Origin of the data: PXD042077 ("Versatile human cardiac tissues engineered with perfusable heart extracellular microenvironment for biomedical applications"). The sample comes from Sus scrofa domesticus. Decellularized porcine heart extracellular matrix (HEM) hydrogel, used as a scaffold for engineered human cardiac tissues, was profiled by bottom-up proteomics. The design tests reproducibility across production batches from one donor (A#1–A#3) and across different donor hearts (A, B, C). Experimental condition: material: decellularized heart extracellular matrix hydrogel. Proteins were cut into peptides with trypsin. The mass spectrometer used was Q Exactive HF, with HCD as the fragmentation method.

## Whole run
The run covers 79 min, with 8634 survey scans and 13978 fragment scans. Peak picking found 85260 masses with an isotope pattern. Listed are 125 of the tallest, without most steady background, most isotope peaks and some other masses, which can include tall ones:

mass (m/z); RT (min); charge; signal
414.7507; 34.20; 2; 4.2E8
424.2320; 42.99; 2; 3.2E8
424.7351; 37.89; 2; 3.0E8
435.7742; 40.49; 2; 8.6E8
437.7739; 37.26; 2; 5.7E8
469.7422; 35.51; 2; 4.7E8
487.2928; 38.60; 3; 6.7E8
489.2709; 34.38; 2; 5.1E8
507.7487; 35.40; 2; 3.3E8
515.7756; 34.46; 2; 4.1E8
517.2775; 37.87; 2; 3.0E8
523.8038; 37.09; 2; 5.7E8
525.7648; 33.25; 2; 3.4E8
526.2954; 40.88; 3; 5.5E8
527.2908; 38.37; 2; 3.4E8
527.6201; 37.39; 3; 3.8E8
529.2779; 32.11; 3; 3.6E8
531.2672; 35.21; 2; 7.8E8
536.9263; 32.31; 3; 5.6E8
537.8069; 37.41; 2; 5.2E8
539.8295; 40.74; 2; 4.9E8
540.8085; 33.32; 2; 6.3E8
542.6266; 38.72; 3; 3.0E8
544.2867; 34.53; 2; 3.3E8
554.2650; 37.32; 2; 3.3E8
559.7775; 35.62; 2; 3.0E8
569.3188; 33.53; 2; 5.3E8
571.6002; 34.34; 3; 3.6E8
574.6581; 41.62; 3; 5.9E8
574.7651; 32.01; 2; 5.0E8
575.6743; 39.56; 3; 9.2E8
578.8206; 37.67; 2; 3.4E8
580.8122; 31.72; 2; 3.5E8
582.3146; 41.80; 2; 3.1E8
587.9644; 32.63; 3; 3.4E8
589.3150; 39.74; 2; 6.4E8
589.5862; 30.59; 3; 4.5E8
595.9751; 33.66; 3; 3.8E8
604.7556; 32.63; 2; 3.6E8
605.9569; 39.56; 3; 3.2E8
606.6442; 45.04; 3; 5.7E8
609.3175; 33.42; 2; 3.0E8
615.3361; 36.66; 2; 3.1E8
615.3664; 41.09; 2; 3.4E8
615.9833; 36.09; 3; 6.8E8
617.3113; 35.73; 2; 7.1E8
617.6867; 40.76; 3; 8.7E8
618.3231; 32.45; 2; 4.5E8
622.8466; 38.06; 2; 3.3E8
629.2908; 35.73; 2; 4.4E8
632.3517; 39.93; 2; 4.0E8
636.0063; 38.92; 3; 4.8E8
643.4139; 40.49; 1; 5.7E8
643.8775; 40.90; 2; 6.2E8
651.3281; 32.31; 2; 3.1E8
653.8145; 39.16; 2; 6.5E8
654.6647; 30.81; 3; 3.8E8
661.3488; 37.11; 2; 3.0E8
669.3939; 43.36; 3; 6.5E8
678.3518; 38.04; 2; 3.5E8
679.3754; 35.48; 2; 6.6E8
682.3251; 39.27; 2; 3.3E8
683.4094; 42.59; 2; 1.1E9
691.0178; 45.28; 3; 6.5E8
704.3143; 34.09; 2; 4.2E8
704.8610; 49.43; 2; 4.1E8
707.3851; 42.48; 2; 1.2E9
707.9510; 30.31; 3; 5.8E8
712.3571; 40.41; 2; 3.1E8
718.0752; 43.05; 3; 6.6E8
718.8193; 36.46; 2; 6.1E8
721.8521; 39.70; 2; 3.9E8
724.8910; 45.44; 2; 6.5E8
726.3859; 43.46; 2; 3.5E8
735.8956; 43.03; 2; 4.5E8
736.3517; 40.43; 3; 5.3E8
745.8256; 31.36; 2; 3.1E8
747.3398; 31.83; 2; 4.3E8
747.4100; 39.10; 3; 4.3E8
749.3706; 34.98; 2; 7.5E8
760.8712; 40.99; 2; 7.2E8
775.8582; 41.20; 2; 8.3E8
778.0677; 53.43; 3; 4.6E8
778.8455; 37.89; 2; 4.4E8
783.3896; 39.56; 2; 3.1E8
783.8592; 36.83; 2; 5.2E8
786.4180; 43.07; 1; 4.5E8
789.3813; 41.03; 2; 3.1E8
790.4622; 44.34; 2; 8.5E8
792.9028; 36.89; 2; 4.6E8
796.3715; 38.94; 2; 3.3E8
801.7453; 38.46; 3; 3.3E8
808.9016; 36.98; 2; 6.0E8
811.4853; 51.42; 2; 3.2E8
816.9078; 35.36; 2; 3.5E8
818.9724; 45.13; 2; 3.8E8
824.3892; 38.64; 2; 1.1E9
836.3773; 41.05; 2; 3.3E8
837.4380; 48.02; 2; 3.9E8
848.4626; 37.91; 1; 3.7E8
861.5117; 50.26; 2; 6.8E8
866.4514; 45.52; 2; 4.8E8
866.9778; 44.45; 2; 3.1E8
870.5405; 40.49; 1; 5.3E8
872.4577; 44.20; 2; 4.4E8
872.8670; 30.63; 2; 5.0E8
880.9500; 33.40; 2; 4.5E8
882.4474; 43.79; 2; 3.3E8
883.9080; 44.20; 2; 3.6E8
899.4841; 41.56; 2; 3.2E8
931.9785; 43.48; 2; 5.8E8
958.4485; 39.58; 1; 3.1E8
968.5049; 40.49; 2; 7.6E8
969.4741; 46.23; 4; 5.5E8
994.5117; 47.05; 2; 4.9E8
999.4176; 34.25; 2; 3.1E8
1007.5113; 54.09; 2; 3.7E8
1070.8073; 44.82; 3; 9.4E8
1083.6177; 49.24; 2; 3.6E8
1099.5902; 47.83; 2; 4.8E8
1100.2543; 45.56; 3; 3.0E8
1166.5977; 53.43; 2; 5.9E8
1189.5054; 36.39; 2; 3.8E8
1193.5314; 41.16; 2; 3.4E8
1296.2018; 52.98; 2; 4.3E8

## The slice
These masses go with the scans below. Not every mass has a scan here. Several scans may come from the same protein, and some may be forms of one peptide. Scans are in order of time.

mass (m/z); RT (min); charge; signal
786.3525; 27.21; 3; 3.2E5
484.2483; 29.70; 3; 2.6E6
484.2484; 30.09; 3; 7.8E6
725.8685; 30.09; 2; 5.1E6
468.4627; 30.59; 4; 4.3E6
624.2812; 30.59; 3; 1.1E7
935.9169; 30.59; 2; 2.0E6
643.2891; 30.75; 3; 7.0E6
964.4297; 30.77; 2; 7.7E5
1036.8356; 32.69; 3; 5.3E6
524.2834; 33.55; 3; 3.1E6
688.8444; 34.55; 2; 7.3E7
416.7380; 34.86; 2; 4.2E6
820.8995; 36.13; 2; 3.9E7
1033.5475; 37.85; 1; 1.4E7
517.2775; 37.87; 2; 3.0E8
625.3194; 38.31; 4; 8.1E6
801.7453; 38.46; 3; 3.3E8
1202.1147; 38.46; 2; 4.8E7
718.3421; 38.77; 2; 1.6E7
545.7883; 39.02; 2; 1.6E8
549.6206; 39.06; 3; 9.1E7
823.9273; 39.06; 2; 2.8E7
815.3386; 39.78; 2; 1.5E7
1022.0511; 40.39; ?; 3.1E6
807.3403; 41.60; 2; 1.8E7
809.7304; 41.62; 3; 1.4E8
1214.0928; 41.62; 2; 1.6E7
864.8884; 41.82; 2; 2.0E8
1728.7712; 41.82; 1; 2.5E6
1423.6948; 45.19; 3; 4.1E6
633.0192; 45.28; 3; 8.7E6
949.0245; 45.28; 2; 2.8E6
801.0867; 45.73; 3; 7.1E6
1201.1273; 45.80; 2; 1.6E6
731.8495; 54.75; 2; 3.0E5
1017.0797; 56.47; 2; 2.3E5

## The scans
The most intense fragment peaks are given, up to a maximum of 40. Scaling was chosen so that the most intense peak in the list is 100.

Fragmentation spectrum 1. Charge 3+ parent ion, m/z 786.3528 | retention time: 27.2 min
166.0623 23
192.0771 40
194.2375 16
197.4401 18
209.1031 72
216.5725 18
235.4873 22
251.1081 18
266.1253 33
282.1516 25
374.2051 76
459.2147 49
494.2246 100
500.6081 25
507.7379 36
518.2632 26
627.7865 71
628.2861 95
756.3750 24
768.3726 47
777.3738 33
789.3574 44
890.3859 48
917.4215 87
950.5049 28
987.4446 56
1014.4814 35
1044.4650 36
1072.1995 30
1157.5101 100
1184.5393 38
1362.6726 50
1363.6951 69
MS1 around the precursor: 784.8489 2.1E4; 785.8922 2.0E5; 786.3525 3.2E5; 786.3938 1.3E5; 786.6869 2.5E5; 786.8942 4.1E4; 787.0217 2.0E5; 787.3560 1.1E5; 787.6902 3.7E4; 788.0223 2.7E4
Marked peaks: no assignments
Likeliest peptide: no peptide assigned

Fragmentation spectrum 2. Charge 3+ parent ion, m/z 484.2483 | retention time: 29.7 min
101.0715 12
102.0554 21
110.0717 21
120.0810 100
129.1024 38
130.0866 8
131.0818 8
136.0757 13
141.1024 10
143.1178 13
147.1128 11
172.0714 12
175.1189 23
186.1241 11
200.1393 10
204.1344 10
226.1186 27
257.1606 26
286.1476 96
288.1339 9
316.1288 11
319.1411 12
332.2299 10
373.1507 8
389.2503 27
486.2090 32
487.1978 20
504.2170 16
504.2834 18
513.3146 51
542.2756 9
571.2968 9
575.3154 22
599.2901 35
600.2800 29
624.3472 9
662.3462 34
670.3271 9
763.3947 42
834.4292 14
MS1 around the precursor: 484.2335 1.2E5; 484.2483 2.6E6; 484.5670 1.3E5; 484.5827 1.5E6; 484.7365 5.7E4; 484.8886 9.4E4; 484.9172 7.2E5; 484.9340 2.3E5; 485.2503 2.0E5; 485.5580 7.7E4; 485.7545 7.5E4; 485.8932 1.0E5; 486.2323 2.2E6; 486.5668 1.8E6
Marked peaks:
ion	m/z
y(1)	147.1128
y(2)	332.2299
y(3)	389.2503
y(5)	575.3154
y(6)	662.3462
y(7)	763.3947
y(8)	834.4292
b(5)	504.2170
y(1)-18	129.1024
y(1)-17	130.0866
b(3)-17	316.1288
b(4)-17	373.1507
b(5)-18	486.2090
b(5)-17	487.1978
b(6)-18	599.2901
b(6)-17	600.2800
b(7)-18	670.3271
a(1)	101.0715
int. GN	172.0714
int. FGN	319.1411
Imm-F	120.0810
Likeliest peptide: QGFGNIATSADGK(+57.02)K, 70%; or none of these, 30%
From: Fibrinogen beta chain (A0A480TMT6), if the peptide is right

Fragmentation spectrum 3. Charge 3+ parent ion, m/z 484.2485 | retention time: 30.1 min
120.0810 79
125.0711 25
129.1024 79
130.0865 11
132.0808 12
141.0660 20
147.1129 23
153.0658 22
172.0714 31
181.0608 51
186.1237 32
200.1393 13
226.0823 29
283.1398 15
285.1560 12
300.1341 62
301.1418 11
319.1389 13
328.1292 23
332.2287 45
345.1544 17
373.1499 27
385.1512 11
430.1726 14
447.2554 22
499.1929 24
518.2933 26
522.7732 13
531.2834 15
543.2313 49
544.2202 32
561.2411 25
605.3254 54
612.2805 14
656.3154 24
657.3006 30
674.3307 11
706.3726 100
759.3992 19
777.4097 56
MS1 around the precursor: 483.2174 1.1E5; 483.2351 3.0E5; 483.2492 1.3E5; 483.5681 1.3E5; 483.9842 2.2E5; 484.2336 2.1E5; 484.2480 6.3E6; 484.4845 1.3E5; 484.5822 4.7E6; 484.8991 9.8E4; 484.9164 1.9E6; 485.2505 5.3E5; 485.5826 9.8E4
Marked peaks:
ion	m/z
y(1)	147.1129
y(3)	332.2287
y(4)	447.2554
y(5)	518.2933
y(6)	605.3254
y(7)	706.3726
y(8)	777.4097
y(11)^2+	531.2834
b(5)	561.2411
b(6)	674.3307
y(1)-18	129.1024
y(1)-17	130.0865
y(8)-18	759.3992
y(11)-17^2+	522.7732
b(2)-17	226.0823
b(3)-17	373.1499
b(4)-17	430.1726
b(5)-18	543.2313
b(5)-17	544.2202
b(6)-18	656.3154
b(6)-17	657.3006
int. GN	172.0714
int. GK	186.1237
int. GNI	285.1560
int. FGN	319.1389
Imm-F	120.0810
Likeliest peptide: (+57.02)-QGFGNIATSADGKK, 65%; or none of these, 35%
From: Fibrinogen beta chain (A0A480TMT6), if the peptide is right

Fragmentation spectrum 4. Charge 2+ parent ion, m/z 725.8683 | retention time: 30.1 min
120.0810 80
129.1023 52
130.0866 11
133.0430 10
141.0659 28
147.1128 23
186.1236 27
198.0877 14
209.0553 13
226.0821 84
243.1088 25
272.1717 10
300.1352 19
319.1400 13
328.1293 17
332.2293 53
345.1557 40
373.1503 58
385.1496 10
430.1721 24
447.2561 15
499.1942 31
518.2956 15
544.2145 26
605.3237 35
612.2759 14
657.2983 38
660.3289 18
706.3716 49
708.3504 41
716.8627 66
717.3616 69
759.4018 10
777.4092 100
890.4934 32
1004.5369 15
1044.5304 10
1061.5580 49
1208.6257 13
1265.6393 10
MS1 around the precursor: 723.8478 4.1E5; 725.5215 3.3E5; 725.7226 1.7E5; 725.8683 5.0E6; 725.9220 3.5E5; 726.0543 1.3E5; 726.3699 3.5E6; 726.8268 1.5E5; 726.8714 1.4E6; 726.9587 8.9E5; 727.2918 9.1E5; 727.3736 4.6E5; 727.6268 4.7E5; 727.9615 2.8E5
Marked peaks: no assignments
Likeliest peptide: unassigned

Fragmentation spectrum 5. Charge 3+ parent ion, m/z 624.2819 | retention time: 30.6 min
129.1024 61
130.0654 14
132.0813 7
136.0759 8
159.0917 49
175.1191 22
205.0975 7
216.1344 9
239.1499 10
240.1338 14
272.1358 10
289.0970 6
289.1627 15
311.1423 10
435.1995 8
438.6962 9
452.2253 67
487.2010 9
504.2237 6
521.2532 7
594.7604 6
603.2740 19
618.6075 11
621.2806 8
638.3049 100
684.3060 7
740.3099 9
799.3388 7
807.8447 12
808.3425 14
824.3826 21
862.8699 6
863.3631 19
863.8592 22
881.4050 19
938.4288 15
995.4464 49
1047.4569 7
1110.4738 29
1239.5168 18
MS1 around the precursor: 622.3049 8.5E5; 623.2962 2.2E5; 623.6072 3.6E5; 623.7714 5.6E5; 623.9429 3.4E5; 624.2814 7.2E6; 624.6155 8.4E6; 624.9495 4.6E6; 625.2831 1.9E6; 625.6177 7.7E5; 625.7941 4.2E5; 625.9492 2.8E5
Marked peaks:
ion	m/z
y(1)	175.1191
y(2)	289.1627
y(3)	452.2253
y(4)	638.3049
y(5)	824.3826
y(6)	881.4050
y(7)	938.4288
y(8)	995.4464
y(9)	1110.4738
y(10)	1239.5168
y(11)^2+	684.3060
y(13)^2+	807.8447
b(4)	504.2237
b(7)^2+	438.6962
b(10)	1047.4569
y(2)-17	272.1358
y(3)-17	435.1995
y(4)-17	621.2806
y(4)-17^2+	311.1423
y(14)-18^2+	862.8699
y(14)-17^2+	863.3631
b(2)-18	239.1499
b(2)-17	240.1338
b(4)-17	487.2010
precursor-17^3+	618.6075
int. SK	216.1344
int. QC(+57.02)	289.0970
Imm-Y	136.0759
Imm-W	159.0917
y(13)^2+ M+1	808.3425
y(14)-17^2+ M+1	863.8592
Likeliest peptide: KQC(+57.02)SKEDGGGWWYNR, 99%
From: Fibrinogen beta chain (A0A480TMT6)

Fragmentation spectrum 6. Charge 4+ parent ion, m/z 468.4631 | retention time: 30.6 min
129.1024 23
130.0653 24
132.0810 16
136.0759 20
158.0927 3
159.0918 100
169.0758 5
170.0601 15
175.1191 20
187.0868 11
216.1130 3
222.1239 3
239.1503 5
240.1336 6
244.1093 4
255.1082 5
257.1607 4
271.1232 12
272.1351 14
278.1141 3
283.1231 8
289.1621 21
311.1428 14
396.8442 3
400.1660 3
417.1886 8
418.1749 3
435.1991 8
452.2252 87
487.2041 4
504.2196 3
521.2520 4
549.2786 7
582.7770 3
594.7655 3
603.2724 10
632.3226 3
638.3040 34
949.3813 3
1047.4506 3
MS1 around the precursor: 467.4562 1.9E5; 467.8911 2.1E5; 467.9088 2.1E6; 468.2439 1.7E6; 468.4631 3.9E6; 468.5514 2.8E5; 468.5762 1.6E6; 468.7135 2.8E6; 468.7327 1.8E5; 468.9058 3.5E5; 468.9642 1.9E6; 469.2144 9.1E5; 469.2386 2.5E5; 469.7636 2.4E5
The same neutral mass as scan 5, at another charge and at about the same time. The peaks in common include scan 5's b(4), b(10), y(1), y(2), y(3) and y(4).
Marked peaks:
ion	m/z
y(1)	175.1191
y(2)	289.1621
y(3)	452.2252
y(4)	638.3040
b(2)	257.1607
b(3)	417.1886
b(4)	504.2196
b(5)	632.3226
b(10)	1047.4506
y(1)-17	158.0927
y(2)-17	272.1351
y(3)-17	435.1991
y(4)-17^2+	311.1428
b(2)-18	239.1503
b(2)-17	240.1336
b(3)-17	400.1660
int. GW-28	216.1130
int. GW	244.1093
int. YN	278.1141
Imm-Y	136.0759
Imm-W	159.0918
Likeliest peptide: KQC(+57.02)SKEDGGGWWYNR, 99%
From: Fibrinogen beta chain (A0A480TMT6)

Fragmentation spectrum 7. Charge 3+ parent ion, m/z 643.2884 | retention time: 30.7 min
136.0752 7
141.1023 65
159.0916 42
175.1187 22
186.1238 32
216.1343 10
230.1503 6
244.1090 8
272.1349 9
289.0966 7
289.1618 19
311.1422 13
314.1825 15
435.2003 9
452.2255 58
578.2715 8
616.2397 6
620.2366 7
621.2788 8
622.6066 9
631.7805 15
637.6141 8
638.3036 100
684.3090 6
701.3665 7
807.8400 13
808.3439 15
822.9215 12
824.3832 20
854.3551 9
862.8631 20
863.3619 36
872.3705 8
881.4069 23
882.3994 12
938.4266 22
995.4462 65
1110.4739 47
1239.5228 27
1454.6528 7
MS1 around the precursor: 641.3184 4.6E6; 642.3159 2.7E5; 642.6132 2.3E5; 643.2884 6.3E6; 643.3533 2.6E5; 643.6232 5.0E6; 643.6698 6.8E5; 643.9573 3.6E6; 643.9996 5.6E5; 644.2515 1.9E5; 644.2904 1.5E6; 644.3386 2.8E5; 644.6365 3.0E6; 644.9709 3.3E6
Compared with scan 5, this peptide measures about 57.02 Da heavier. Recurring here: that scan's y(5), y(6), y(7), y(8), y(9), y(10), y(11)^2+ and y(13)^2+.
Marked peaks:
ion	m/z
y(1)	175.1187
y(2)	289.1618
y(3)	452.2255
y(4)	638.3036
y(5)	824.3832
y(6)	881.4069
y(7)	938.4266
y(8)	995.4462
y(9)	1110.4739
y(10)	1239.5228
y(11)^2+	684.3090
y(12)	1454.6528
y(13)^2+	807.8400
b(1)	186.1238
b(2)	314.1825
y(2)-17	272.1349
y(3)-17	435.2003
y(4)-17	621.2788
y(4)-17^2+	311.1422
y(14)-18^2+	862.8631
y(14)-17^2+	863.3619
precursor-17^3+	637.6141
int. SK	216.1343
int. GW	244.1090
int. QC(+57.02)	289.0966
Imm-Y	136.0752
Imm-W	159.0916
y(13)^2+ M+1	808.3439
Likeliest peptide: (+57.02)-KQC(+57.02)SKEDGGGWWYNR, 90%
From: Fibrinogen beta chain (A0A480TMT6)

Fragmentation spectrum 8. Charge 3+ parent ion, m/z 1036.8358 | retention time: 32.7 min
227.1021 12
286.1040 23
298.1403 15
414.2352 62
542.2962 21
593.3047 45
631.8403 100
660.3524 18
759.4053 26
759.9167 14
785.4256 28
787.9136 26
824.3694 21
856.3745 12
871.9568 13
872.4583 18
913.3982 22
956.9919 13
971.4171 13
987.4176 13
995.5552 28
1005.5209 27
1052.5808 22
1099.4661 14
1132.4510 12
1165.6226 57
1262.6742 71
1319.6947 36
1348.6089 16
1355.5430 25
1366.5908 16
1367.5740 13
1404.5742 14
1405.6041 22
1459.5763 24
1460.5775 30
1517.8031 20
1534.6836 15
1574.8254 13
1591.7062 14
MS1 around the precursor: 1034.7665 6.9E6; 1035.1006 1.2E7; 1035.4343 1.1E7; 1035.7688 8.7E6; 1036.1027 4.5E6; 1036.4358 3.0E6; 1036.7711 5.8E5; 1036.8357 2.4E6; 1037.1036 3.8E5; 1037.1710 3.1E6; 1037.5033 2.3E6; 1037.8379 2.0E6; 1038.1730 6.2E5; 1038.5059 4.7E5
Marked peaks: no assignments
Likeliest peptide: no reliable match

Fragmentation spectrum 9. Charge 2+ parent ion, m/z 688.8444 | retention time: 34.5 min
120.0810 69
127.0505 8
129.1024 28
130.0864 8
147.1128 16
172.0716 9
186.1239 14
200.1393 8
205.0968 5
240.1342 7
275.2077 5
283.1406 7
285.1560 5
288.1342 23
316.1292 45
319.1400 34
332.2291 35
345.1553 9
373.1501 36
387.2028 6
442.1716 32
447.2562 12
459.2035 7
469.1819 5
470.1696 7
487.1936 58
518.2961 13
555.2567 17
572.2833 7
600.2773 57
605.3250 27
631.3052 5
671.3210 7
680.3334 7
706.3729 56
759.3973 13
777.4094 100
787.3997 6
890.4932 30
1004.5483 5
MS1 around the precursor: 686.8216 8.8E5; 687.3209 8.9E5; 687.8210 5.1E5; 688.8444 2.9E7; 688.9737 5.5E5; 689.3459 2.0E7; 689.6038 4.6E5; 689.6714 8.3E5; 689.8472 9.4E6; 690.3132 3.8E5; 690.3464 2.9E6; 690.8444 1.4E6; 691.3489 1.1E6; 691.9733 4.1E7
Marked peaks:
ion	m/z
y(1)	147.1128
y(2)	275.2077
y(3)	332.2291
y(4)	447.2562
y(5)	518.2961
y(6)	605.3250
y(7)	706.3729
y(8)	777.4094
y(9)	890.4932
b(3)	316.1292
b(4)	373.1501
b(5)	487.1936
b(6)	600.2773
b(7)	671.3210
y(1)-18	129.1024
y(1)-17	130.0864
y(8)-18	759.3973
b(5)-18	469.1819
b(5)-17	470.1696
a(3)	288.1342
a(4)	345.1553
a(6)	572.2833
precursor-17^2+	680.3334
int. GN	172.0716
int. GK	186.1239
int. GF	205.0968
int. GNI	285.1560
int. FGN	319.1400
Imm-F	120.0810
Likeliest peptide: (-17.03)-QGFGNIATSADGKK, 99%
From: Fibrinogen beta chain (A0A480TMT6)

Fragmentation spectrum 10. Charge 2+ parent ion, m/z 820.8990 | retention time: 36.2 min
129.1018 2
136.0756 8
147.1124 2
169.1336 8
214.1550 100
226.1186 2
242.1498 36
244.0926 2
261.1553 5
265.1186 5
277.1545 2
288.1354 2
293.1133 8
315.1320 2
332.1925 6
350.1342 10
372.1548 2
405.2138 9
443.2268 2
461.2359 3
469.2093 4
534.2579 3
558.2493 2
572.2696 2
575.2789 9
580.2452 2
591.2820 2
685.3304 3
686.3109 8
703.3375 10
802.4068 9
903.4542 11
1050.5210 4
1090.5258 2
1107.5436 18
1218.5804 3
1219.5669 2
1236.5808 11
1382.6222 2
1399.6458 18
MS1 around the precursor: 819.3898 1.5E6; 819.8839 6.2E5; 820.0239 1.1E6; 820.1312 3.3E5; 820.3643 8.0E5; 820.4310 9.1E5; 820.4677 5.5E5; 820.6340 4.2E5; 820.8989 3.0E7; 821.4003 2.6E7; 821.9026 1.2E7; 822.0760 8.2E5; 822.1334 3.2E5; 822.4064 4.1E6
Marked peaks:
ion	m/z
y(1)	147.1124
y(2)	261.1553
y(3)	332.1925
y(4)	461.2359
y(5)	575.2789
y(6)	703.3375
y(7)	802.4068
y(8)	903.4542
y(9)	1050.5210
y(10)	1107.5436
y(11)	1236.5808
y(12)	1399.6458
b(2)	242.1498
b(3)	405.2138
b(4)	534.2579
b(5)	591.2820
y(1)-18	129.1018
y(4)-18	443.2268
y(5)-17	558.2493
y(6)-18	685.3304
y(6)-17	686.3109
y(10)-17	1090.5258
y(11)-18	1218.5804
y(11)-17	1219.5669
y(12)-17	1382.6222
a(2)	214.1550
int. NE	244.0926
int. YE-28	265.1186
int. IY	277.1545
int. YE	293.1133
int. NEA	315.1320
int. YEG	350.1342
int. QNE	372.1548
Imm-Y	136.0756
Likeliest peptide: (+57.02)-AIYEGFTVQNEANK, 65%; or none of these, 35%
From: Fibrinogen beta chain (A0A480TMT6), if the peptide is right

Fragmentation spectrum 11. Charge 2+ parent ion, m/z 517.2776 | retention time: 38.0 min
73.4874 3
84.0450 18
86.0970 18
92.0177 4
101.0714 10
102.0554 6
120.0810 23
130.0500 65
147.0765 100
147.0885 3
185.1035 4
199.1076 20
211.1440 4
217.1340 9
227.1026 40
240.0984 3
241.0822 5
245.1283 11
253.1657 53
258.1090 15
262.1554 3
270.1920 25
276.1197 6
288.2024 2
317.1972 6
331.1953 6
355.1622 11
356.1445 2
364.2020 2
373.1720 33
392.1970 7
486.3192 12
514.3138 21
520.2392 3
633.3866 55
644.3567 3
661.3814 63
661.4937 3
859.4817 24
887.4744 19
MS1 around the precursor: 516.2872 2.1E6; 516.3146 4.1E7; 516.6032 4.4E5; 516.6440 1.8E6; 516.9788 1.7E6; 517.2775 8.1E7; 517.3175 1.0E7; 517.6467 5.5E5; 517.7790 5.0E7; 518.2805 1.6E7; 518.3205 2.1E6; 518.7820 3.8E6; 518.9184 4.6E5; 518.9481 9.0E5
Marked peaks:
ion	m/z
y(1)	147.0765
y(2)	276.1197
y(3)	373.1720
y(4)	520.2392
b(2)	270.1920
b(4)	514.3138
b(5)	661.3814
b(5)^2+	331.1953
b(7)	887.4744
y(1)-17	130.0500
y(2)-18	258.1090
y(3)-18	355.1622
y(3)-17	356.1445
b(2)-17	253.1657
b(5)-17	644.3567
a(4)	486.3192
a(5)	633.3866
a(7)	859.4817
int. PE-28	199.1076
int. PF-28	217.1340
int. PE	227.1026
int. PF	245.1283
int. PFF	392.1970
Imm-E-18	84.0450
Imm-L/I	86.0970
Imm-Q	101.0714
Imm-E	102.0554
Imm-F	120.0810
Likeliest peptide: IRPFFPEQ, 99%
From: Fibrinogen beta chain (A0A480TMT6)

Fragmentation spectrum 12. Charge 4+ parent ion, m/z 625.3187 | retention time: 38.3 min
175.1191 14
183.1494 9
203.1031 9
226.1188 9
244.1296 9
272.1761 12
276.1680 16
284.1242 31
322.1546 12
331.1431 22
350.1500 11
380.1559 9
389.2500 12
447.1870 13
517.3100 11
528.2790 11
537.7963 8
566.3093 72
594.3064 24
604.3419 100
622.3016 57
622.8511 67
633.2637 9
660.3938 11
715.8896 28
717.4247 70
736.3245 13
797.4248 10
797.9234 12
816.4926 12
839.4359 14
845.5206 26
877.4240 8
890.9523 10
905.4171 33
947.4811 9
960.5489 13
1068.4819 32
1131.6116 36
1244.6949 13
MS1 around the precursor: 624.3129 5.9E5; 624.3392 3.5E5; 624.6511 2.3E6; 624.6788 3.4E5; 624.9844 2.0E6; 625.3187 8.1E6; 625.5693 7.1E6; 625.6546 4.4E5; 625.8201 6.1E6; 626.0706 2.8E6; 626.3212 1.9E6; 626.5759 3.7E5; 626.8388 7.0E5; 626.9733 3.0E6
Marked peaks:
ion	m/z
y(1)	175.1191
y(2)	276.1680
y(3)	389.2500
y(4)	517.3100
y(5)	604.3419
y(6)	717.4247
y(7)	845.5206
y(8)	960.5489
y(9)^2+	537.7963
y(10)	1131.6116
y(10)^2+	566.3093
y(11)	1244.6949
y(11)^2+	622.8511
y(12)^2+	715.8896
y(13)^2+	797.4248
b(5)	622.3016
b(8)	905.4171
b(9)	1068.4819
a(5)	594.3064
a(8)	877.4240
int. DK	244.1296
int. PGE	284.1242
int. YW-28	322.1546
int. C(+57.02)GI	331.1431
int. YW	350.1500
int. PGEY	447.1870
int. PGEYW	633.2637
y(13)^2+ M+1	797.9234
Likeliest peptide: KYC(+57.02)GIPGEYWLGNDKISQLTR, 99%
From: Fibrinogen beta chain (A0A480TMT6)

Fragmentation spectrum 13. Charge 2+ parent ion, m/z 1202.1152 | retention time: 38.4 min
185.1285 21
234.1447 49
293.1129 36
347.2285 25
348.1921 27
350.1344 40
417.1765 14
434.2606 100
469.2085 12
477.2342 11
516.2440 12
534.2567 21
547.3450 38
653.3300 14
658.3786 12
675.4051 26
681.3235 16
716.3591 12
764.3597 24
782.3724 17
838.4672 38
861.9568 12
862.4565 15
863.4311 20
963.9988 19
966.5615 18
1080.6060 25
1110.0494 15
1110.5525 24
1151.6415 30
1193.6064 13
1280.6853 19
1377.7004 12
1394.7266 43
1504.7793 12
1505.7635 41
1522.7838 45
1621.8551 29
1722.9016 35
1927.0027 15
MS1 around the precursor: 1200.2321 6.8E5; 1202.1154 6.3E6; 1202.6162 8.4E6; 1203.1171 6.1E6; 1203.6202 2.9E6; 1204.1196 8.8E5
Marked peaks:
ion	m/z
y(2)	234.1447
y(3)	347.2285
y(4)	434.2606
y(5)	547.3450
y(6)	675.4051
y(7)	838.4672
y(8)	966.5615
y(9)	1080.6060
y(10)	1151.6415
y(11)	1280.6853
y(12)	1394.7266
y(13)	1522.7838
y(14)	1621.8551
y(15)	1722.9016
y(15)^2+	861.9568
y(17)	1927.0027
y(17)^2+	963.9988
y(19)^2+	1110.0494
b(2)	185.1285
b(3)	348.1921
b(4)	477.2342
b(5)	534.2567
b(6)	681.3235
b(7)	782.3724
y(6)-17	658.3786
y(12)-17	1377.7004
y(13)-18	1504.7793
y(13)-17	1505.7635
b(5)-18	516.2440
b(7)-18	764.3597
b(8)-18	863.4311
a(6)	653.3300
precursor-17^2+	1193.6064
int. YE	293.1129
int. YEG	350.1344
y(15)^2+ M+1	862.4565
y(19)^2+ M+1	1110.5525
Likeliest peptide: AIYEGFTVQNEANKYQISLSK, 99%
From: Fibrinogen beta chain (A0A480TMT6)

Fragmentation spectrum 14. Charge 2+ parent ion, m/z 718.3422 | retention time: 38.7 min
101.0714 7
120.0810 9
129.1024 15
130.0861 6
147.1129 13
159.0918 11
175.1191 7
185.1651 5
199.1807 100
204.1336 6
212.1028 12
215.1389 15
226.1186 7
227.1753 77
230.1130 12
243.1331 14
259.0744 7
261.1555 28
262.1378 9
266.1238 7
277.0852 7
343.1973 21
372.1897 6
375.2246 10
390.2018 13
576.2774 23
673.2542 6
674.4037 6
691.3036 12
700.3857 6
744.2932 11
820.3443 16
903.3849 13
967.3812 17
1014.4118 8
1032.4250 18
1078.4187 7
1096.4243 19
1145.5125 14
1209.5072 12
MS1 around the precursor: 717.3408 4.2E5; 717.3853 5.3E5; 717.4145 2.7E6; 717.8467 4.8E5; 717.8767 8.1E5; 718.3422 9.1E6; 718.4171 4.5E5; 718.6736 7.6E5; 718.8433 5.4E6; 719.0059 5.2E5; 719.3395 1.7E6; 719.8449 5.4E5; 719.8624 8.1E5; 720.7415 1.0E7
Marked peaks:
ion	m/z
y(1)	147.1129
y(2)	204.1336
y(3)	261.1555
y(4)	390.2018
y(5)	576.2774
y(6)	691.3036
y(7)	820.3443
y(8)	967.3812
y(9)	1096.4243
y(10)	1209.5072
b(2)	227.1753
y(1)-18	129.1024
y(1)-17	130.0861
y(4)-18	372.1897
y(8)-64	903.3849
y(9)-64	1032.4250
y(9)-18	1078.4187
y(10)-64	1145.5125
a(2)	199.1807
int. IE-28	215.1389
int. IE	243.1331
int. EM(+15.99)-18	259.0744
int. EM(+15.99)	277.0852
Imm-W	159.0918
Likeliest peptide: LLIEM(+15.99)EDWEGGK, 99%
From: Fibrinogen beta chain (A0A480TMT6)

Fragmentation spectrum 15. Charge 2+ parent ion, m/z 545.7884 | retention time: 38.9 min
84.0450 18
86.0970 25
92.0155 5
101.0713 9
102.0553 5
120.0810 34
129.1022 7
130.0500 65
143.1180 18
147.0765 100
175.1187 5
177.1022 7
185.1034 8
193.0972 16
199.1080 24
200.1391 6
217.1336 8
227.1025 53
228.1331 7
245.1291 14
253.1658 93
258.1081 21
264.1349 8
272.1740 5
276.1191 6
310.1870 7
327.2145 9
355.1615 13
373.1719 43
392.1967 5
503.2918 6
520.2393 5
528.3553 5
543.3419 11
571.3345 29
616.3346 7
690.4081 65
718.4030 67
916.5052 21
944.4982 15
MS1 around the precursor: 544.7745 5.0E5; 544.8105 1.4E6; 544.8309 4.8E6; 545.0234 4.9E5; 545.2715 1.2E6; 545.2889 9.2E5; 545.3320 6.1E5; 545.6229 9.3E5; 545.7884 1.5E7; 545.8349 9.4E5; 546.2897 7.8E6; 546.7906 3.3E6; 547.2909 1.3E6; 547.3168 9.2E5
Against scan 11, the neutral mass is about 57.02 Da heavier. Shared peaks include that scan's y(1), y(2), y(3) and y(4). Moved by the same mass: scan 11's b(2) to 327.2145, b(4) to 571.3345, b(5) to 718.4030, b(7) to 944.4982.
Marked peaks:
ion	m/z
y(1)	147.0765
y(2)	276.1191
y(3)	373.1719
y(4)	520.2393
b(2)	327.2145
b(4)	571.3345
b(5)	718.4030
b(7)	944.4982
y(1)-17	130.0500
y(2)-18	258.1081
y(3)-18	355.1615
b(2)-17	310.1870
a(1)	143.1180
a(4)	543.3419
a(5)	690.4081
a(7)	916.5052
int. PE-28	199.1080
int. PF-28	217.1336
int. PE	227.1025
int. PF	245.1291
int. PFF	392.1967
Imm-E-18	84.0450
Imm-L/I	86.0970
Imm-Q	101.0713
Imm-E	102.0553
Imm-F	120.0810
Likeliest peptide: (+57.02)-IRPFFPEQ, 70%; or none of these, 30%
From: Fibrinogen beta chain (A0A480TMT6), if the peptide is right

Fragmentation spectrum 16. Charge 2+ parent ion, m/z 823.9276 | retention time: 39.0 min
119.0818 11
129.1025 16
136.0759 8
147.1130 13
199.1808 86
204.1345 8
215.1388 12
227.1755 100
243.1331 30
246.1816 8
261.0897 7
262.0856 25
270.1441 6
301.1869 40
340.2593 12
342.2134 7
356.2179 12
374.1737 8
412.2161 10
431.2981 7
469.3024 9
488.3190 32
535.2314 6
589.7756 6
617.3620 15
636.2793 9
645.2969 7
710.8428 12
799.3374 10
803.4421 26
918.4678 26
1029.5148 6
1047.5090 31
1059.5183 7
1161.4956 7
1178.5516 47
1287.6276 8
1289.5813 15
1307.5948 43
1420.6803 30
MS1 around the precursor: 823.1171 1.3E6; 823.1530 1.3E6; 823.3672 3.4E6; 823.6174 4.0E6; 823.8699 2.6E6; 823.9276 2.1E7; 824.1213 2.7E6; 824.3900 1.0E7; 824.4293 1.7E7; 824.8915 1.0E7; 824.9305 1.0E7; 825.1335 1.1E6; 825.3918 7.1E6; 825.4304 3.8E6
Against scan 14, this peptide measures about 211.17 Da heavier. Recurring here: that scan's b(2) and y(1). Moved by the same mass: that scan's y(8) to 1178.5516 (y(10) here), y(9) to 1307.5948 (y(11) here), y(10) to 1420.6803 (y(12) here).
Marked peaks:
ion	m/z
y(1)	147.1130
y(2)	246.1816
y(4)	431.2981
y(5)	488.3190
y(6)	617.3620
y(7)	803.4421
y(8)	918.4678
y(9)	1047.5090
y(10)	1178.5516
y(10)^2+	589.7756
y(11)	1307.5948
y(12)	1420.6803
y(12)^2+	710.8428
b(2)	227.1755
b(3)	340.2593
b(4)	469.3024
y(1)-18	129.1025
y(11)-18	1289.5813
y(11)-18^2+	645.2969
a(2)	199.1808
int. IE-28	215.1388
int. IE	243.1331
int. EM	261.0897
int. GGKV	342.2134
int. LIE	356.2179
int. IEM	374.1737
Likeliest peptide: LLIEMEDWEGGKVK, 99%
From: Fibrinogen beta chain (A0A480TMT6)

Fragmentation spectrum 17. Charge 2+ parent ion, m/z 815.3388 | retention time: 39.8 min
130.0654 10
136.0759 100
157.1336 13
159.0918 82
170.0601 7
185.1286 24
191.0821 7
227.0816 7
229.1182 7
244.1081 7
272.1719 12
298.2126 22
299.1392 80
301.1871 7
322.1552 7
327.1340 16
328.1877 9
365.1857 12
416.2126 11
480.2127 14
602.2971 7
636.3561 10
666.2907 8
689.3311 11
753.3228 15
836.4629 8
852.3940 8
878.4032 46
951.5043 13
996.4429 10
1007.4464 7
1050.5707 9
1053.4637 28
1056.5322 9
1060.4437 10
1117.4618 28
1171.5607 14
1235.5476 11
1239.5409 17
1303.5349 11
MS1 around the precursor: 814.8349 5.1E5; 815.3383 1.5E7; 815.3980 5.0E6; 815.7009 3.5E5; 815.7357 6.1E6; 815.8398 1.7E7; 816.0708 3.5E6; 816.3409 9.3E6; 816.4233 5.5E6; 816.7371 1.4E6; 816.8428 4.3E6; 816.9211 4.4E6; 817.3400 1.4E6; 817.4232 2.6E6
Marked peaks:
ion	m/z
y(3)	365.1857
y(4)	480.2127
y(5)	666.2907
y(6)	753.3228
y(9)	1060.4437
y(10)	1117.4618
y(11)	1303.5349
b(2)	327.1340
y(3)-64	301.1871
y(4)-64	416.2126
y(5)-64	602.2971
y(7)-64	852.3940
y(9)-64	996.4429
y(10)-64	1053.4637
y(11)-64	1239.5409
a(2)	299.1392
int. WG	244.1081
Imm-Y	136.0759
Imm-W	159.0918
Likeliest peptide: YYWGGSYSWDM(+15.99)AK, 99%
From: Fibrinogen beta chain (A0A480TMT6)

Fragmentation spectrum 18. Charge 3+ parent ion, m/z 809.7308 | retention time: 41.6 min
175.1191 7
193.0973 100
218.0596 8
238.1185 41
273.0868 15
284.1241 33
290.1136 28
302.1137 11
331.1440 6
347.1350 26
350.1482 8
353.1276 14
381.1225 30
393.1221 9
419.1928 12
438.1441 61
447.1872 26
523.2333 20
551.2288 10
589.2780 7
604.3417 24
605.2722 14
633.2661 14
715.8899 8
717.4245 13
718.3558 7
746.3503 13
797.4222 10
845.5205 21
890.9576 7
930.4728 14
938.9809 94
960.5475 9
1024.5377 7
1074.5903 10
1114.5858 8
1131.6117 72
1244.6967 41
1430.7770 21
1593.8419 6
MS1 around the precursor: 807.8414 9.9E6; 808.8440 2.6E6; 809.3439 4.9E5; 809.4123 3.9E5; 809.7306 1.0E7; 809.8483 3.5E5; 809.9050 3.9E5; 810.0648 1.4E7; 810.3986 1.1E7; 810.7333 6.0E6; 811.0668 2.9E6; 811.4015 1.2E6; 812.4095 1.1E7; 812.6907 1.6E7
Compared with scan 12, the neutral mass is about 71.08 Da lighter. Shared peaks include that scan's y(5), y(6), y(7), y(8), y(10), y(11), y(12)^2+ and y(13)^2+. Moved by the same mass: that scan's b(5) to 551.2288 (b(4) here).
Marked peaks:
ion	m/z
y(1)	175.1191
y(5)	604.3417
y(6)	717.4245
y(7)	845.5205
y(8)	960.5475
y(9)	1074.5903
y(10)	1131.6117
y(11)	1244.6967
y(12)	1430.7770
y(12)^2+	715.8899
y(13)	1593.8419
y(13)^2+	797.4222
y(16)^2+	938.9809
b(2)	381.1225
b(3)	438.1441
b(4)	551.2288
y(10)-17	1114.5858
y(16)-17^2+	930.4728
a(1)	193.0973
a(2)	353.1276
a(4)	523.2333
int. C(+57.02)G	218.0596
int. PGE	284.1241
int. C(+57.02)GI	331.1440
int. YW	350.1482
int. PGEY	447.1872
int. PGEYW	633.2661
int. PGEYWL	746.3503
Likeliest peptide: (+57.02)-YC(+57.02)GIPGEYWLGNDKISQLTR, 90%
From: Fibrinogen beta chain (A0A480TMT6)

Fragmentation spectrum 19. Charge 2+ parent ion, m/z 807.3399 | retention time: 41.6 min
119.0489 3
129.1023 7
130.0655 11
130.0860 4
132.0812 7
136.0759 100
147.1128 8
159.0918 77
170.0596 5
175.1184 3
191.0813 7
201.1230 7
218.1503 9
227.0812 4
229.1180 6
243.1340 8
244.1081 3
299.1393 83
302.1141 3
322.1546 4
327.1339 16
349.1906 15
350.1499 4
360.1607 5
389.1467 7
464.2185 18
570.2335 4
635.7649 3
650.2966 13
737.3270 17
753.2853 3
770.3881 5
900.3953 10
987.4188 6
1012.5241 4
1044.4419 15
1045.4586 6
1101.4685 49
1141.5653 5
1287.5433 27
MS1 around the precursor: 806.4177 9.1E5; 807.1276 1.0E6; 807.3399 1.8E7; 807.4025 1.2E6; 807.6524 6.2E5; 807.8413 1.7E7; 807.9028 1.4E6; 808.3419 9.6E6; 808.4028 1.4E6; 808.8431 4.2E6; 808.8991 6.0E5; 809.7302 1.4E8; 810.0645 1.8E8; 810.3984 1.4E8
Compared with scan 17, this peptide measures about 16.00 Da lighter. Shared peaks include scan 17's b(2). Shifted by that mass: that scan's y(3) to 349.1906, y(4) to 464.2185, y(5) to 650.2966, y(6) to 737.3270, y(9) to 1044.4419.
Marked peaks:
ion	m/z
y(1)	147.1128
y(2)	218.1503
y(3)	349.1906
y(4)	464.2185
y(5)	650.2966
y(6)	737.3270
y(7)	900.3953
y(8)	987.4188
y(9)	1044.4419
y(10)	1101.4685
y(11)	1287.5433
b(2)	327.1339
b(4)	570.2335
y(1)-18	129.1023
y(1)-17	130.0860
y(2)-17	201.1230
y(6)-18^2+	360.1607
y(11)-17^2+	635.7649
a(2)	299.1393
int. WG	244.1081
int. WD	302.1141
int. YW-28	322.1546
int. YW	350.1499
int. SWD	389.1467
Imm-Y	136.0759
Imm-W	159.0918
Likeliest peptide: YYWGGSYSWDMAK, 99%
From: Fibrinogen beta chain (A0A480TMT6)

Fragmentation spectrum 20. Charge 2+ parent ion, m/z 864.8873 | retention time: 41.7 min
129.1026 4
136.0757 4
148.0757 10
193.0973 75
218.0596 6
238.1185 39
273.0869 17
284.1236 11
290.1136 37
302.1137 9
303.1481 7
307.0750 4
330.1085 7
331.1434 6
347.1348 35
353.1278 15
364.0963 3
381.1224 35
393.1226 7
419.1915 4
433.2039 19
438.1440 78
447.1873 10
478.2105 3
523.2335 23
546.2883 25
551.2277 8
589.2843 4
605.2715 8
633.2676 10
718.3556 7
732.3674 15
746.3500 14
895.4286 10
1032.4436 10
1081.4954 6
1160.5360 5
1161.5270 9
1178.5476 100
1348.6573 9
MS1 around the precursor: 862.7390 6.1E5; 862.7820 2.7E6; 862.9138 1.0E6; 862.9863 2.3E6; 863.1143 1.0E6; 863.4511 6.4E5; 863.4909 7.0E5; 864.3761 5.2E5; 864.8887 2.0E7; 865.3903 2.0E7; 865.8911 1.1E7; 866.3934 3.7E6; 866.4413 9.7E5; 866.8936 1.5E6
Compared with scan 18, this peptide measures about 698.41 Da lighter. Recurring here: scan 18's b(2), b(3) and b(4). Moved by the same mass: scan 18's y(10) to 433.2039 (y(4) here), y(11) to 546.2883 (y(5) here), y(12) to 732.3674 (y(6) here), y(13) to 895.4286 (y(7) here).
Marked peaks:
ion	m/z
y(4)	433.2039
y(5)	546.2883
y(6)	732.3674
y(7)	895.4286
y(9)	1081.4954
y(10)	1178.5476
y(12)	1348.6573
b(2)	381.1224
b(3)	438.1440
b(4)	551.2277
y(1)-18	129.1026
y(10)-18	1160.5360
y(10)-17	1161.5270
a(1)	193.0973
a(2)	353.1278
a(4)	523.2335
int. C(+57.02)G	218.0596
int. PGE	284.1236
int. C(+57.02)GI	331.1434
int. PGEY	447.1873
int. PGEYW	633.2676
int. PGEYWL	746.3500
Imm-Y	136.0757
Likeliest peptide: (+57.02)-YC(+57.02)GIPGEYWLGNDK, 90%
From: Fibrinogen beta chain (A0A480TMT6)

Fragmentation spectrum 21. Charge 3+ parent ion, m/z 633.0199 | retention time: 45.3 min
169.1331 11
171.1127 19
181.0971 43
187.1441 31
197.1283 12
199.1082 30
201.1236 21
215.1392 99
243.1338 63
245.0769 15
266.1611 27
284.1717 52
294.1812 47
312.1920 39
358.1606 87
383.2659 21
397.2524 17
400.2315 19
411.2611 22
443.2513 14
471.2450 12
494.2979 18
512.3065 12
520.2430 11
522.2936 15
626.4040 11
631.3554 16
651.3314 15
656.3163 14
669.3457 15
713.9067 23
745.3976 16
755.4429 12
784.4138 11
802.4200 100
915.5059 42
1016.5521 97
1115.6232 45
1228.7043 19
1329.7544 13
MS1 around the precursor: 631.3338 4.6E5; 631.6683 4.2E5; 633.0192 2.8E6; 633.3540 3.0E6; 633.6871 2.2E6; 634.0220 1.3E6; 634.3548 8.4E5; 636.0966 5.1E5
Marked peaks:
ion	m/z
y(2)	284.1717
y(3)	397.2524
y(5)	631.3554
y(6)	745.3976
y(7)	802.4200
y(8)	915.5059
y(9)	1016.5521
y(10)	1115.6232
y(11)	1228.7043
y(12)	1329.7544
y(13)^2+	713.9067
b(2)	243.1338
b(3)	358.1606
b(4)	471.2450
b(6)	669.3457
y(2)-18	266.1611
y(7)-18	784.4138
b(6)-18	651.3314
a(2)	215.1392
a(4)	443.2513
int. LG	171.1127
int. PT-18	181.0971
int. PT	199.1082
int. VT	201.1236
int. ED	245.0769
int. LPT-18	294.1812
int. LPT	312.1920
int. PTLV	411.2611
int. PTLVT	512.3065
Likeliest peptide: IEDLPTLVTLGNSFLHK, 99%
From: von Willebrand factor (VWF, Q28833)

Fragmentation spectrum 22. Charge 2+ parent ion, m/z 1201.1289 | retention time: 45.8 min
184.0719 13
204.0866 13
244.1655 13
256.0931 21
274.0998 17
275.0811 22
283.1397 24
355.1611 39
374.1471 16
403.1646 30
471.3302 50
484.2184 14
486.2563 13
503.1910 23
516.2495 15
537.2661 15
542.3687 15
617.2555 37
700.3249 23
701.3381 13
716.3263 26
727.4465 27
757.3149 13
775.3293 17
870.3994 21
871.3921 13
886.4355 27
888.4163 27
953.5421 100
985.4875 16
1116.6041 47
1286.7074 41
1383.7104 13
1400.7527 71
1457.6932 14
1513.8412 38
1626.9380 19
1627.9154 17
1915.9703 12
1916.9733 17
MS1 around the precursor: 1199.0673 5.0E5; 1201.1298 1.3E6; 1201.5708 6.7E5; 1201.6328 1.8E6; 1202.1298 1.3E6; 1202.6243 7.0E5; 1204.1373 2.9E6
Marked peaks:
ion	m/z
y(4)	471.3302
y(5)	542.3687
y(7)	727.4465
y(9)	953.5421
y(10)	1116.6041
y(12)	1286.7074
y(13)	1400.7527
y(14)	1513.8412
y(15)	1626.9380
b(3)	274.0998
b(5)	486.2563
b(7)	775.3293
b(8)	888.4163
y(13)-17	1383.7104
b(3)-18	256.0931
b(4)-18	355.1611
b(7)-18	757.3149
b(8)-18	870.3994
int. LC(+57.02)E	403.1646
int. LC(+57.02)EL	516.2495
Likeliest peptide: DGTVLC(+57.02)ELINGLYPEGQAPVKK, 99%
From: Transgelin (TAGLN2, A0A4X1VW58)

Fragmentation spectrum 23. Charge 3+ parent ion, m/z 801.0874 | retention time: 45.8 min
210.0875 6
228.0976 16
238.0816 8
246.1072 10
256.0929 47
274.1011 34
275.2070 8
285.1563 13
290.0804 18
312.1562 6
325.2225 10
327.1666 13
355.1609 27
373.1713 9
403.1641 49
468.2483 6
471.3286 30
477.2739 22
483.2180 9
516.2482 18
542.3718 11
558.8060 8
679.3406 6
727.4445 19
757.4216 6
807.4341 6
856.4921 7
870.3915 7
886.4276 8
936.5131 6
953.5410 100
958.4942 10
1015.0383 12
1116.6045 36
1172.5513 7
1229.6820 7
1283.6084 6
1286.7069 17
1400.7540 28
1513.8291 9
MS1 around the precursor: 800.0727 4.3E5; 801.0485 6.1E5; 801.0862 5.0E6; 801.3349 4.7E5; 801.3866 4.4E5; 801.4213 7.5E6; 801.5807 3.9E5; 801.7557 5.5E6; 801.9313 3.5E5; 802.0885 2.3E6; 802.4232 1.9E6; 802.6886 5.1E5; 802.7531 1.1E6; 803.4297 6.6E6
Same neutral mass as scan 22, in a different charge state and at about the same time. Shared peaks include that scan's b(3), y(4), y(7), y(9), y(10), y(12), y(13) and y(14).
Marked peaks:
ion	m/z
y(2)	275.2070
y(4)	471.3286
y(7)	727.4445
y(8)	856.4921
y(9)	953.5410
y(9)^2+	477.2739
y(10)	1116.6045
y(10)^2+	558.8060
y(11)	1229.6820
y(12)	1286.7069
y(13)	1400.7540
y(14)	1513.8291
y(14)^2+	757.4216
y(17)^2+	958.4942
y(18)^2+	1015.0383
b(3)	274.1011
b(4)	373.1713
b(11)	1172.5513
y(9)-17	936.5131
b(3)-18	256.0929
b(4)-18	355.1609
b(5)-18	468.2483
a(3)	246.1072
int. ING	285.1563
int. C(+57.02)E	290.0804
int. PVK	325.2225
int. LC(+57.02)E	403.1641
int. PEGQA	483.2180
int. LC(+57.02)EL	516.2482
Likeliest peptide: DGTVLC(+57.02)ELINGLYPEGQAPVKK, 99%
From: Transgelin (TAGLN2, A0A4X1VW58)

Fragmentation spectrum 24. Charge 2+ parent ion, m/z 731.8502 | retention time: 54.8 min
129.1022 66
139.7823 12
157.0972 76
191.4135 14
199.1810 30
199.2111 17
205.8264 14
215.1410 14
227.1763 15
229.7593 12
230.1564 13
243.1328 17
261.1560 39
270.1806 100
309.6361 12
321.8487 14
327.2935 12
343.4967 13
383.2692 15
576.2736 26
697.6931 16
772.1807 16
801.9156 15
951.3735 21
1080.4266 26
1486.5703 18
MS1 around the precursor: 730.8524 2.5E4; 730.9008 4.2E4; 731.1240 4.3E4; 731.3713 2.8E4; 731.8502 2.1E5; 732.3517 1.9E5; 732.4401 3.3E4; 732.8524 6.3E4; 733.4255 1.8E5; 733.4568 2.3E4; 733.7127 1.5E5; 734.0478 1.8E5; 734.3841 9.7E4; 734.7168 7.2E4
Marked peaks:
ion	m/z
y(3)	261.1560
y(5)	576.2736
y(8)	951.3735
y(9)	1080.4266
b(1)	157.0972
b(2)	270.1806
b(3)	383.2692
a(1)	129.1022
int. LI-28	199.1810
int. LI	227.1763
int. IE	243.1328
Likeliest peptide: (+43.01)-LLIEMEDWEGGK, 90%
From: Fibrinogen beta chain (A0A480TMT6)

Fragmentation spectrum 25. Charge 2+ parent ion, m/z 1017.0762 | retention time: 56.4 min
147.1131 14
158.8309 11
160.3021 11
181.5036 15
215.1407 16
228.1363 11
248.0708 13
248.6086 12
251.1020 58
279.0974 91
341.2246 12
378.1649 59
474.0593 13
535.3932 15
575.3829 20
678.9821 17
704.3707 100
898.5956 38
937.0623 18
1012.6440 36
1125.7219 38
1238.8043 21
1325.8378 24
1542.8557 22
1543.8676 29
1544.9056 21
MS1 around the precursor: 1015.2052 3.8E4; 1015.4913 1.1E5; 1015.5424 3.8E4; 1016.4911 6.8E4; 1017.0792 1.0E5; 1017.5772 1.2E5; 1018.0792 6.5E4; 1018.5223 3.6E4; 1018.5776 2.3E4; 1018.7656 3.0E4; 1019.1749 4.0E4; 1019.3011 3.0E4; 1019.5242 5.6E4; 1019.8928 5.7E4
Marked peaks:
ion	m/z
y(1)	147.1131
y(8)	898.5956
y(9)	1012.6440
y(10)	1125.7219
y(11)	1238.8043
y(12)	1325.8378
b(2)	279.0974
b(3)	378.1649
a(2)	251.1020
int. LT	215.1407
int. C(+57.02)S	248.0708
Likeliest peptide: DYVLGC(+57.02)SILNPLLTLLTK, 99%
From: a variant or close relative of Importin subunit alpha (KPNA1, A0A0B8RTI9)

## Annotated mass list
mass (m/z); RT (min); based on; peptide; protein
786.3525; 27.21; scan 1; unknown; -
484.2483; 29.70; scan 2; QGFGNIATSADGK(+57.02)K (uncertain); Fibrinogen beta chain (A0A480TMT6), if the peptide is right
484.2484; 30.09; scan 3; (+57.02)-QGFGNIATSADGKK (uncertain); Fibrinogen beta chain (A0A480TMT6), if the peptide is right
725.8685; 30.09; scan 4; unknown; -
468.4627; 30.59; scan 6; KQC(+57.02)SKEDGGGWWYNR; Fibrinogen beta chain (A0A480TMT6)
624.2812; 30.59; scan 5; KQC(+57.02)SKEDGGGWWYNR; Fibrinogen beta chain (A0A480TMT6)
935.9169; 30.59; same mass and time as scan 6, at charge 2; KQC(+57.02)SKEDGGGWWYNR; Fibrinogen beta chain (A0A480TMT6)
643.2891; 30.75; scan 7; (+57.02)-KQC(+57.02)SKEDGGGWWYNR; Fibrinogen beta chain (A0A480TMT6)
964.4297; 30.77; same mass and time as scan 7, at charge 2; (+57.02)-KQC(+57.02)SKEDGGGWWYNR; Fibrinogen beta chain (A0A480TMT6)
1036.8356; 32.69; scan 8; unknown; -
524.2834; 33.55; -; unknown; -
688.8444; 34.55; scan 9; (-17.03)-QGFGNIATSADGKK; Fibrinogen beta chain (A0A480TMT6)
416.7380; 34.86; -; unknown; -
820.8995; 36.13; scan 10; (+57.02)-AIYEGFTVQNEANK (uncertain); Fibrinogen beta chain (A0A480TMT6), if the peptide is right
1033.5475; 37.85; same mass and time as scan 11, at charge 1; IRPFFPEQ; Fibrinogen beta chain (A0A480TMT6)
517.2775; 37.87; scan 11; IRPFFPEQ; Fibrinogen beta chain (A0A480TMT6)
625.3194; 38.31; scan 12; KYC(+57.02)GIPGEYWLGNDKISQLTR; Fibrinogen beta chain (A0A480TMT6)
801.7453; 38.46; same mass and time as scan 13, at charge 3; AIYEGFTVQNEANKYQISLSK; Fibrinogen beta chain (A0A480TMT6)
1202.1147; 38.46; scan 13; AIYEGFTVQNEANKYQISLSK; Fibrinogen beta chain (A0A480TMT6)
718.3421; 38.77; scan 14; LLIEM(+15.99)EDWEGGK; Fibrinogen beta chain (A0A480TMT6)
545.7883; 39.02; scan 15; (+57.02)-IRPFFPEQ (uncertain); Fibrinogen beta chain (A0A480TMT6), if the peptide is right
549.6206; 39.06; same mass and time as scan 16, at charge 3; LLIEMEDWEGGKVK; Fibrinogen beta chain (A0A480TMT6)
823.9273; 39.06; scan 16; LLIEMEDWEGGKVK; Fibrinogen beta chain (A0A480TMT6)
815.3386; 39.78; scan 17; YYWGGSYSWDM(+15.99)AK; Fibrinogen beta chain (A0A480TMT6)
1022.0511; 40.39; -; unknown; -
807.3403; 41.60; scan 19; YYWGGSYSWDMAK; Fibrinogen beta chain (A0A480TMT6)
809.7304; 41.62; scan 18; (+57.02)-YC(+57.02)GIPGEYWLGNDKISQLTR; Fibrinogen beta chain (A0A480TMT6)
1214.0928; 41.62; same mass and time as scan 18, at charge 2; (+57.02)-YC(+57.02)GIPGEYWLGNDKISQLTR; Fibrinogen beta chain (A0A480TMT6)
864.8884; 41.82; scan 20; (+57.02)-YC(+57.02)GIPGEYWLGNDK; Fibrinogen beta chain (A0A480TMT6)
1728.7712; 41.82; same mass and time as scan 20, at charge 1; (+57.02)-YC(+57.02)GIPGEYWLGNDK; Fibrinogen beta chain (A0A480TMT6)
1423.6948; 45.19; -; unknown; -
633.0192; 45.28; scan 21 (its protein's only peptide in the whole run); IEDLPTLVTLGNSFLHK; VWF (rests on one peptide)
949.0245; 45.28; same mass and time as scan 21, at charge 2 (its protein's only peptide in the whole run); IEDLPTLVTLGNSFLHK; VWF (rests on one peptide)
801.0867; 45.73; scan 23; DGTVLC(+57.02)ELINGLYPEGQAPVKK; TAGLN2
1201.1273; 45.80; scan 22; DGTVLC(+57.02)ELINGLYPEGQAPVKK; TAGLN2
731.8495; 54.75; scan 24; (+43.01)-LLIEMEDWEGGK; Fibrinogen beta chain (A0A480TMT6)
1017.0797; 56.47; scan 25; DYVLGC(+57.02)SILNPLLTLLTK; a variant or close relative of KPNA1

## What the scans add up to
- Scans 5, 6, 7, 9, 11, 12, 13, 14, 16, 17, 18, 19, 20 and 24: 10 peptides of Fibrinogen beta chain (A0A480TMT6). These scans cover residues 305-338, 344-378, 426-440, 450-462 and 488-495 of its 495 residues. Scans 2, 3, 10 and 15 may belong here too.